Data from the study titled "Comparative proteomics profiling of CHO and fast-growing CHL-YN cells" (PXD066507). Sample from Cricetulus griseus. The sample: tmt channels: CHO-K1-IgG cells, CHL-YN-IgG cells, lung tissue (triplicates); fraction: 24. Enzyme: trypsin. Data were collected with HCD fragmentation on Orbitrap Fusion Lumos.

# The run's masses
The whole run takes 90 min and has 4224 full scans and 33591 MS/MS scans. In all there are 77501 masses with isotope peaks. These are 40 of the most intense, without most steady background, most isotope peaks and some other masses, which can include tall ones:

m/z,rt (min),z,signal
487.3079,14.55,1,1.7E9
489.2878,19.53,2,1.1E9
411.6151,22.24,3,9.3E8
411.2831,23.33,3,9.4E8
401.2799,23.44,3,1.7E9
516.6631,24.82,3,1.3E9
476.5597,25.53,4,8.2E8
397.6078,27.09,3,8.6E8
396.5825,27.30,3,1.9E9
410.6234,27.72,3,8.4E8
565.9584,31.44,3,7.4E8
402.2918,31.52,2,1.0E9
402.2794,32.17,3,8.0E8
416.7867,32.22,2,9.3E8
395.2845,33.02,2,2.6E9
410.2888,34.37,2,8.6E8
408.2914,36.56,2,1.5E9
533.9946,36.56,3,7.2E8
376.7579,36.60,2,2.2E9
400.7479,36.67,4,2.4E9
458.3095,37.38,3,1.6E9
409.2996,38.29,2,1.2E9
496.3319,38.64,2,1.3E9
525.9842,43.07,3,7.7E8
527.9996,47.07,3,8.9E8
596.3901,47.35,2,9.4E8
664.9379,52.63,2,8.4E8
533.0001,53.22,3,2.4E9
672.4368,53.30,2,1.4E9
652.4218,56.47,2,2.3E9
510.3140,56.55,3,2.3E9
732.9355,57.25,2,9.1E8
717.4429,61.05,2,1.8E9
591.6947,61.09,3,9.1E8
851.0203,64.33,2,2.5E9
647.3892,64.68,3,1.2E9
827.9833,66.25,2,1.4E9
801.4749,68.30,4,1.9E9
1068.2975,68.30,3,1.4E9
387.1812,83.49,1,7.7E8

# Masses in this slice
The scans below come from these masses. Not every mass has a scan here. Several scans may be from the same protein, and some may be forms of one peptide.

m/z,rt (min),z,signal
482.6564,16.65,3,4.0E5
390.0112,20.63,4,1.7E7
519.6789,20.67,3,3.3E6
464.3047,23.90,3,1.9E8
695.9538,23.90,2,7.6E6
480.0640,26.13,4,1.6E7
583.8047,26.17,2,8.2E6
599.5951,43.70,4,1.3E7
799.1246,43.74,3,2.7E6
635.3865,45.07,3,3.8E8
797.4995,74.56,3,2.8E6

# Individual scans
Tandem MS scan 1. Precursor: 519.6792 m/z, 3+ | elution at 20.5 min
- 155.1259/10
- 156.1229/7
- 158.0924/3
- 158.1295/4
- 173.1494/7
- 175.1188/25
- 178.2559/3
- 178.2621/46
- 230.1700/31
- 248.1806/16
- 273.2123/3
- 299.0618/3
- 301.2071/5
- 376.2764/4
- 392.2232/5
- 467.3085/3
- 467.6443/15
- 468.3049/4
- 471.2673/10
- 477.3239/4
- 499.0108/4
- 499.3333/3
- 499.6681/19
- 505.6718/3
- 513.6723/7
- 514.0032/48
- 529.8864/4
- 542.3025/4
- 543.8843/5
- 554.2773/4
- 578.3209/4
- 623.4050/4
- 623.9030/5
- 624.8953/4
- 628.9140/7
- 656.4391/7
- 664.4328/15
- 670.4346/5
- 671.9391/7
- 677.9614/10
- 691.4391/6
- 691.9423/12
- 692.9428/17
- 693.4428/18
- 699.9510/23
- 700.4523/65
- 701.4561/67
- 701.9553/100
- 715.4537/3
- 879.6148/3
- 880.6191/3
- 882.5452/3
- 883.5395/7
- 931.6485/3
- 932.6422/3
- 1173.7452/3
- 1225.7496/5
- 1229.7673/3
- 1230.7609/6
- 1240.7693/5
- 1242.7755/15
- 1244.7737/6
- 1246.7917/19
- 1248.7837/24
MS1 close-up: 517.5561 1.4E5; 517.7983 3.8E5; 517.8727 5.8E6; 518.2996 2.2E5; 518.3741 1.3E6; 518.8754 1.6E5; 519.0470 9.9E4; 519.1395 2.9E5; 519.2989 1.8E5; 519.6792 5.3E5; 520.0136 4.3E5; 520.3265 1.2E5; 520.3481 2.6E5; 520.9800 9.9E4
Call: [+229.1629]-AAK[+229.1629]K[+229.1629]PAGAR
How sure: firm
Source protein: a variant or close relative of Histone H2A type 1 (I79_008702, G3HDT6)
Peak annotations:
* 175.12 = y1
* 471.27 = y5
* 628.91 = y8++
* 301.21 = b1
* 543.88 = b4++
* 656.44 = b7++
* 158.09 = y1-NH3
* 273.21 = a1
* 513.67 = precursor-H2O+++
* 514.00 = precursor-NH3+++
* 230.17 = tag ion

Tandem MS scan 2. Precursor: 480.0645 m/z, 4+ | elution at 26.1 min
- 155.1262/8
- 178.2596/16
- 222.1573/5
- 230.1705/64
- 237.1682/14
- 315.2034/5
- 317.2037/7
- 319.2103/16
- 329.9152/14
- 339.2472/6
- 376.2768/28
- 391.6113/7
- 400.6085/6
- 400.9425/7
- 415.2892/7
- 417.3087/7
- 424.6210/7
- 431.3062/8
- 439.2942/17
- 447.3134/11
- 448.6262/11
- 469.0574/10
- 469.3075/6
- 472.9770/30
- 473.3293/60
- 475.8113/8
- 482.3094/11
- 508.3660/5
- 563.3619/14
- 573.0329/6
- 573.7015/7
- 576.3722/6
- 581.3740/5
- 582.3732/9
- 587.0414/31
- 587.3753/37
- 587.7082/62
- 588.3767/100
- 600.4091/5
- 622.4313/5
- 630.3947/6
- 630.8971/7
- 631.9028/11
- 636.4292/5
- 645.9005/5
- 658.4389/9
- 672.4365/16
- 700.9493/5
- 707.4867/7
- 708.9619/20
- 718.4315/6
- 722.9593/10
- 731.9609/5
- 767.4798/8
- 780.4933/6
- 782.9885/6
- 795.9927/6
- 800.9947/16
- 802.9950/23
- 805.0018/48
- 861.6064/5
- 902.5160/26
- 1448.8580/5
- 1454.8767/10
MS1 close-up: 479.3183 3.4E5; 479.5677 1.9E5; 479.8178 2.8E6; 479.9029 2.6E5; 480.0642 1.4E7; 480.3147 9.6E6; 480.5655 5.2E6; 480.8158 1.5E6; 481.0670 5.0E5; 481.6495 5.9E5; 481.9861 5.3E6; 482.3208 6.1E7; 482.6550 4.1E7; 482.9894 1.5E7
Call: [+229.1629]-AK[+229.1629]K[+229.1629]PSGSTPK[+229.1629]
How sure: firm
Source protein: a variant or close relative of Histone H2A type 1 (I79_008702, G3HDT6)
Peak annotations:
* 376.28 = y1
* 473.33 = y2
* 237.17 = y2++
* 718.43 = y5
* 902.52 = y7
* 630.39 = y8++
* 508.37 = b3++
* 339.25 = b3+++
* 600.41 = b5++
* 400.61 = b5+++
* 672.44 = b7++
* 448.63 = b7+++
* 722.96 = b8++
* 482.31 = b8+++
* 475.81 = precursor-NH3++++
* 230.17 = tag ion
* 400.94 = b5+++ iso1
* 630.90 = y8++ iso1

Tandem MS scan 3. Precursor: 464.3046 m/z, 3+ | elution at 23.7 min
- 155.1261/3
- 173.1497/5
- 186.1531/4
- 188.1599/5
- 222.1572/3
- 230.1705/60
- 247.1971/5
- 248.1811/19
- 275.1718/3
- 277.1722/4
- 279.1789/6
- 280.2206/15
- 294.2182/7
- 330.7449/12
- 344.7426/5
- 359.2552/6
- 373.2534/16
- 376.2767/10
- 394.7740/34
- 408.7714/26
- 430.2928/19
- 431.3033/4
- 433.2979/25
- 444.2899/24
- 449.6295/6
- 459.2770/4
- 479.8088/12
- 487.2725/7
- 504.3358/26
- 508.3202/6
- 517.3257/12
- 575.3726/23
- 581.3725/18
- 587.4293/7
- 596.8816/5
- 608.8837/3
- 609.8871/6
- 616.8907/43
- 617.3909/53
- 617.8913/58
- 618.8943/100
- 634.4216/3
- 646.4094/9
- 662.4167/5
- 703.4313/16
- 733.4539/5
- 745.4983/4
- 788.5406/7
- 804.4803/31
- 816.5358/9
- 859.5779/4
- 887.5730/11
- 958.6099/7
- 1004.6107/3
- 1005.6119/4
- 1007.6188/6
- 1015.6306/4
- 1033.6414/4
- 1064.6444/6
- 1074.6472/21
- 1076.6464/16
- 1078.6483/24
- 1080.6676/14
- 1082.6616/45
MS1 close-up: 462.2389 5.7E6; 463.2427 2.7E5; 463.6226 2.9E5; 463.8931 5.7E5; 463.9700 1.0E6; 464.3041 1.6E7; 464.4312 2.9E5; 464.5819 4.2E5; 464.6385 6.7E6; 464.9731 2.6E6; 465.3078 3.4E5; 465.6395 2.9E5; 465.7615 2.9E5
Call: [+229.1629]-K[+229.1629]TGAAAGK[+229.1629]
How sure: firm
Source protein: a variant or close relative of Histone H2A type 1 (I79_008702, G3HDT6)
Peak annotations:
* 376.28 = y1
* 433.30 = y2
* 504.34 = y3
* 575.37 = y4
* 646.41 = y5
* 703.43 = y6
* 804.48 = y7
* 587.43 = b1
* 294.22 = b1++
* 344.74 = b2++
* 745.50 = b3
* 373.25 = b3++
* 816.54 = b4
* 408.77 = b4++
* 887.57 = b5
* 444.29 = b5++
* 958.61 = b6
* 479.81 = b6++
* 1015.63 = b7
* 508.32 = b7++
* 788.54 = a4
* 859.58 = a5
* 230.17 = tag ion

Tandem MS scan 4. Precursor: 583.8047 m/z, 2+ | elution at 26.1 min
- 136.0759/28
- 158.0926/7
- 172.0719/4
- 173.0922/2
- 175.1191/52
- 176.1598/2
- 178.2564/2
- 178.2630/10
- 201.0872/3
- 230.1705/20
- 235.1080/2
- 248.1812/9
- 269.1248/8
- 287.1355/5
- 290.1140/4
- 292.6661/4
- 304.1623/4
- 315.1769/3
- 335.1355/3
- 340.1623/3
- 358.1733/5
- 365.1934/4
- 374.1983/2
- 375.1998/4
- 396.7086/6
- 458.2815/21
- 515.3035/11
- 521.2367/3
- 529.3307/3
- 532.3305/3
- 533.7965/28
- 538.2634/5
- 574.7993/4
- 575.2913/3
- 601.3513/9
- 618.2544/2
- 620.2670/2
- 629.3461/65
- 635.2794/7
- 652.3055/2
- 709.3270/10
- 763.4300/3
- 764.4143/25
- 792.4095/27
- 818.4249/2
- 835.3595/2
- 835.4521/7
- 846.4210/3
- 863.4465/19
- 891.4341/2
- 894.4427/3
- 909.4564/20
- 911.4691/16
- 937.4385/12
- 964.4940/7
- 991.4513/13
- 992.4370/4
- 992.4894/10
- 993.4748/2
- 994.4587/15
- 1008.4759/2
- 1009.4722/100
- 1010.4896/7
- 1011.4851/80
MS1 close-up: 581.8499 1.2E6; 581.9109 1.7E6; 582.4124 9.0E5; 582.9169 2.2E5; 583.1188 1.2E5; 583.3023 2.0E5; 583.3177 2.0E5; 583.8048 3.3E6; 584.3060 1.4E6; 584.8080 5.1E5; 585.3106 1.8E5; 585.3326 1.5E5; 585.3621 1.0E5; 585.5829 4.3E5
Call: [+229.1629]-K[+100.0160]GNYAER
How sure: good
Source protein: a variant or close relative of Histone H2A type 1 (I79_008702, G3HDT6)
Peak annotations:
* 175.12 = y1
* 304.16 = y2
* 375.20 = y3
* 538.26 = y4
* 652.31 = y5
* 709.33 = y6
* 458.28 = b1
* 515.30 = b2
* 629.35 = b3
* 792.41 = b4
* 396.71 = b4++
* 863.45 = b5
* 992.49 = b6
* 158.09 = y1-NH3
* 287.14 = y2-NH3
* 358.17 = y3-NH3
* 521.24 = y4-NH3
* 635.28 = y5-NH3
* 846.42 = b5-NH3
* 601.35 = a3
* 764.41 = a4
* 835.45 = a5
* 964.49 = a6
* 574.80 = precursor-H2O++
* 575.29 = precursor-NH3++
* 172.07 = GN internal
* 173.09 = AE-CO internal
* 201.09 = AE internal
* 235.11 = YA internal
* 335.14 = GNY internal
* 136.08 = imm. Y
* 230.17 = tag ion

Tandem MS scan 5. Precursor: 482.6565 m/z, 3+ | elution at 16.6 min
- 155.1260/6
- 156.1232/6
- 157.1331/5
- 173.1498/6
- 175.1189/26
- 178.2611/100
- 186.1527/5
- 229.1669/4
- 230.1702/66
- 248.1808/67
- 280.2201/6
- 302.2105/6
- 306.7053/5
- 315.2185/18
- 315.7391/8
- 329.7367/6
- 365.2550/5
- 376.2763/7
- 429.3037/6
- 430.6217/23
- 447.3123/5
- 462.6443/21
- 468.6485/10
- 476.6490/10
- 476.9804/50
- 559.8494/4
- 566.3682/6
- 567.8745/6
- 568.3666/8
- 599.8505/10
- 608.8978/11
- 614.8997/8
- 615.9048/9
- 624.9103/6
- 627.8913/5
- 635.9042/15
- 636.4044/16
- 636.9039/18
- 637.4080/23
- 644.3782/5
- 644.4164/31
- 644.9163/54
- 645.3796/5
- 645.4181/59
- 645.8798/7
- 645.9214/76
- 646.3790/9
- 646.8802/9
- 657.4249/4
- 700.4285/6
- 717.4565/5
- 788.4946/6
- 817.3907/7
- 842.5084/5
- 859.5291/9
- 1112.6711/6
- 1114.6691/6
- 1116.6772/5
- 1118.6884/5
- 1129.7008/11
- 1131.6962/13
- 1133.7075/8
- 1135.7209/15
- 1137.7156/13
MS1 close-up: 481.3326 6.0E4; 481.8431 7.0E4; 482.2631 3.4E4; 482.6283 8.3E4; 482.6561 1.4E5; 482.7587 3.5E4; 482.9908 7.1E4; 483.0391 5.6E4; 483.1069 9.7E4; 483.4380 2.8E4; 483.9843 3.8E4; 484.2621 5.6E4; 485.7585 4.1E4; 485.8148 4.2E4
Call: [+229.1629]-K[+229.1629]AAGGAK[+229.1629]R
How sure: good
Source protein: a variant or close relative of Histone H2A type 1 (I79_008702, G3HDT6)
Peak annotations:
* 175.12 = y1
* 302.21 = y3++
* 717.46 = y5
* 788.49 = y6
* 859.53 = y7
* 329.74 = b2++
* 365.26 = b3++
* 700.43 = y5-NH3
* 842.51 = y7-NH3
* 476.65 = precursor-H2O+++
* 476.98 = precursor-NH3+++
* 230.17 = tag ion

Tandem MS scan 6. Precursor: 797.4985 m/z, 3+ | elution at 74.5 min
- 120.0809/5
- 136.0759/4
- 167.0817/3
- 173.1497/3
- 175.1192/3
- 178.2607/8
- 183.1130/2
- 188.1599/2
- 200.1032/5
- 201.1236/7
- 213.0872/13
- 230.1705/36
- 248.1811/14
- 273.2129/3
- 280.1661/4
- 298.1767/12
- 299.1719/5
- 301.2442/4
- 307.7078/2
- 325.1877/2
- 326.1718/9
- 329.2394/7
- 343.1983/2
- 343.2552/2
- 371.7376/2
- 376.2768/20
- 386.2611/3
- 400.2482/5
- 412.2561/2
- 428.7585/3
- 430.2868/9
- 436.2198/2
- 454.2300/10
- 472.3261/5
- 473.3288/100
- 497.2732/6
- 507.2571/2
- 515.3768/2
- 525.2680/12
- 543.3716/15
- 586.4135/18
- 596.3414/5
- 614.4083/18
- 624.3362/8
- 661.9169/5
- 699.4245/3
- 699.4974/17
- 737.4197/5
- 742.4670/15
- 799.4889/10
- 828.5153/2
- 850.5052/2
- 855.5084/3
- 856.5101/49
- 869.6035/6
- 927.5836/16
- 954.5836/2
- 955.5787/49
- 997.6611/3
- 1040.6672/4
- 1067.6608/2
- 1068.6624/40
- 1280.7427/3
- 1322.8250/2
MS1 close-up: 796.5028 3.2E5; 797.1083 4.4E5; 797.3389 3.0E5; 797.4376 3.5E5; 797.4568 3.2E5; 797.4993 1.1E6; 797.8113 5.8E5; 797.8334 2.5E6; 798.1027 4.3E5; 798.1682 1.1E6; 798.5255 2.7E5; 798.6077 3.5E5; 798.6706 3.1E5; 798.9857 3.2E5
Call: [+229.1629]-VTIAQGGVLPN[+0.9840]IQAVLLPK[+229.1629]
How sure: good
Source protein: Histone H2A type 1 (I79_008702, G3HDT6)
Peak annotations:
* 376.28 = y1
* 473.33 = y2
* 586.41 = y3
* 699.50 = y4
* 869.60 = y6
* 997.66 = y7
* 1322.83 = y10
* 661.92 = y10++
* 329.24 = b1
* 430.29 = b2
* 543.37 = b3
* 614.41 = b4
* 742.47 = b5
* 799.49 = b6
* 856.51 = b7
* 955.58 = b8
* 1068.66 = b9
* 1280.74 = b11
* 301.24 = a1
* 515.38 = a3
* 828.52 = a7
* 927.58 = a8
* 1040.67 = a9
* 200.10 = AQ internal
* 213.09 = PN[+0.9840] internal
* 299.17 = QAV internal
* 326.17 = LPN[+0.9840] internal
* 412.26 = IQAV internal
* 454.23 = PN[+0.9840]IQ internal
* 525.27 = PN[+0.9840]IQA internal
* 624.34 = PN[+0.9840]IQAV internal
* 230.17 = tag ion

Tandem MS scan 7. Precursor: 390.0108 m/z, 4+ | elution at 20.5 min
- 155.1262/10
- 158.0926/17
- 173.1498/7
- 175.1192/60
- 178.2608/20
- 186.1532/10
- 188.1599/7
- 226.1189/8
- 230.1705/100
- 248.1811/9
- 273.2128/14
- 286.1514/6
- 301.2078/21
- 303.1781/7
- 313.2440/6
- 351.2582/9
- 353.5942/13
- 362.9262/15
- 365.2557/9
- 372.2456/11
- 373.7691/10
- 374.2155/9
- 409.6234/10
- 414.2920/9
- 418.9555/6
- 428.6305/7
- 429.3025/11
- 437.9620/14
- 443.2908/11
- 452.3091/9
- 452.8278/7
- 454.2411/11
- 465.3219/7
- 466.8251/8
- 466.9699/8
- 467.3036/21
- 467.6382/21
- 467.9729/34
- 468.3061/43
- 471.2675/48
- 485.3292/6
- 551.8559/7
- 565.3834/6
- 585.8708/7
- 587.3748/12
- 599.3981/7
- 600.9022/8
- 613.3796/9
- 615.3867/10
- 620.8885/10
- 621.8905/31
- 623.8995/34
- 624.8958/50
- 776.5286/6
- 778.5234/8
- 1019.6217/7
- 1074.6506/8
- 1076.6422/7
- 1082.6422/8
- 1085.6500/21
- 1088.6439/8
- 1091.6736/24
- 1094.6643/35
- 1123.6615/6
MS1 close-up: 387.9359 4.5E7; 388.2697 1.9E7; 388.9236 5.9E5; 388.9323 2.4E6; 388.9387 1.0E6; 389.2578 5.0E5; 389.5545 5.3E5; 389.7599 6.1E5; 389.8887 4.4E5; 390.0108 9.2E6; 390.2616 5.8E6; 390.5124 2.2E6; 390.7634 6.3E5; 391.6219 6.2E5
The same neutral mass as scan 1, in a different charge state and at about the same time. Recurring here: that scan's b1, y1 and y5.
Call: [+229.1629]-AAK[+229.1629]K[+229.1629]PAGAR
How sure: firm
Source protein: a variant or close relative of Histone H2A type 1 (I79_008702, G3HDT6)
Peak annotations:
* 175.12 = y1
* 303.18 = y3
* 374.22 = y4
* 471.27 = y5
* 301.21 = b1
* 372.25 = b2
* 365.26 = b3++
* 362.93 = b4+++
* 418.96 = b6+++
* 437.96 = b7+++
* 158.09 = y1-NH3
* 286.15 = y3-NH3
* 454.24 = y5-NH3
* 273.21 = a1
* 226.12 = PAG internal
* 230.17 = tag ion

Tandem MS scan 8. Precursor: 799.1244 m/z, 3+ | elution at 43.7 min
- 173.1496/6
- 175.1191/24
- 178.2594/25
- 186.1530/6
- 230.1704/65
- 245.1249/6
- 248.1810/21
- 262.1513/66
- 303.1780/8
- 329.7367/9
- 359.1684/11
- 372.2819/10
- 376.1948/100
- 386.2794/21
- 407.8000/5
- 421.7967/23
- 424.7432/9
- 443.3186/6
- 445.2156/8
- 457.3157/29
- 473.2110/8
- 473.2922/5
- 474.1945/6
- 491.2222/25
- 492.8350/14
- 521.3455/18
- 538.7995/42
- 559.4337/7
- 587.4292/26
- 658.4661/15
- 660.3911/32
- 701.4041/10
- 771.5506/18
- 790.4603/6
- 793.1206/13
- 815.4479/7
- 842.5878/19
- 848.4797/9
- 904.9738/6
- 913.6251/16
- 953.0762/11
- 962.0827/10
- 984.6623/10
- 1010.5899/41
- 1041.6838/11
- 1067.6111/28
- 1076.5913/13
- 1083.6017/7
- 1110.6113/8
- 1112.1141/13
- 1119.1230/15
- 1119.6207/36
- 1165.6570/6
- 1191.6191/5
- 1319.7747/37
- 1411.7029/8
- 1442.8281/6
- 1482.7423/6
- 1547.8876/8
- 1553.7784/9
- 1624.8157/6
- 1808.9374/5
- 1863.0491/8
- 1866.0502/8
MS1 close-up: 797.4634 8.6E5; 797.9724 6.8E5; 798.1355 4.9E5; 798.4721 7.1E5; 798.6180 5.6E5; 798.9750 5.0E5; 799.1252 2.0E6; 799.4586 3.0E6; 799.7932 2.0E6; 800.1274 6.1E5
Call: [+229.1629]-K[+229.1629]ALAAAGYDVEK[+229.1629]N[+0.9840]NSR
How sure: firm
Source protein: Histone H2A type 1 (I79_008702, G3HDT6)
Peak annotations:
* 175.12 = y1
* 262.15 = y2
* 376.19 = y3
* 491.22 = y4
* 848.48 = y5
* 424.74 = y5++
* 1076.59 = y7
* 538.80 = y7++
* 1191.62 = y8
* 1411.70 = y10
* 1482.74 = y11
* 1553.78 = y12
* 1624.82 = y13
* 1808.94 = y15
* 904.97 = y15++
* 587.43 = b1
* 658.47 = b2
* 329.74 = b2++
* 771.55 = b3
* 386.28 = b3++
* 842.59 = b4
* 421.80 = b4++
* 913.63 = b5
* 457.32 = b5++
* 984.66 = b6
* 492.84 = b6++
* 1041.68 = b7
* 521.35 = b7++
* 1319.77 = b9
* 660.39 = b9++
* 1547.89 = b11
* 953.08 = b12++
* 1010.59 = b13++
* 1067.61 = b14++
* 245.12 = y2-NH3
* 359.17 = y3-NH3
* 473.21 = y4-H2O
* 474.19 = y4-NH3
* 559.43 = a1
* 793.12 = precursor-H2O+++
* 473.29 = K[+229.1629]N[+0.9840] internal
* 701.40 = DVEK[+229.1629] internal
* 230.17 = tag ion

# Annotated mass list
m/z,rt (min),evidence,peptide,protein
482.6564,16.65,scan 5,[+229.1629]-K[+229.1629]AAGGAK[+229.1629]R,a variant or close relative of Histone H2A type 1 (G3HDT6)
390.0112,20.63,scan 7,[+229.1629]-AAK[+229.1629]K[+229.1629]PAGAR,a variant or close relative of Histone H2A type 1 (G3HDT6)
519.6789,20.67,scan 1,[+229.1629]-AAK[+229.1629]K[+229.1629]PAGAR,a variant or close relative of Histone H2A type 1 (G3HDT6)
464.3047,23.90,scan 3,[+229.1629]-K[+229.1629]TGAAAGK[+229.1629],a variant or close relative of Histone H2A type 1 (G3HDT6)
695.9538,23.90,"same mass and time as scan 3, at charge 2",[+229.1629]-K[+229.1629]TGAAAGK[+229.1629],a variant or close relative of Histone H2A type 1 (G3HDT6)
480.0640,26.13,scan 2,[+229.1629]-AK[+229.1629]K[+229.1629]PSGSTPK[+229.1629],a variant or close relative of Histone H2A type 1 (G3HDT6)
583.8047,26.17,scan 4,[+229.1629]-K[+100.0160]GNYAER,a variant or close relative of Histone H2A type 1 (G3HDT6)
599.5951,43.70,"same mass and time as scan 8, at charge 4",[+229.1629]-K[+229.1629]ALAAAGYDVEK[+229.1629]N[+0.9840]NSR,Histone H2A type 1 (G3HDT6)
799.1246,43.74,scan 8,[+229.1629]-K[+229.1629]ALAAAGYDVEK[+229.1629]N[+0.9840]NSR,Histone H2A type 1 (G3HDT6)
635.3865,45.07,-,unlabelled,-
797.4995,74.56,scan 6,[+229.1629]-VTIAQGGVLPN[+0.9840]IQAVLLPK[+229.1629],Histone H2A type 1 (G3HDT6)

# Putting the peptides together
- Scans 1, 2, 3, 4, 5, 6, 7 and 8: 7 peptides of Histone H2A type 1 (I79_008702, G3HDT6) or of its close relatives.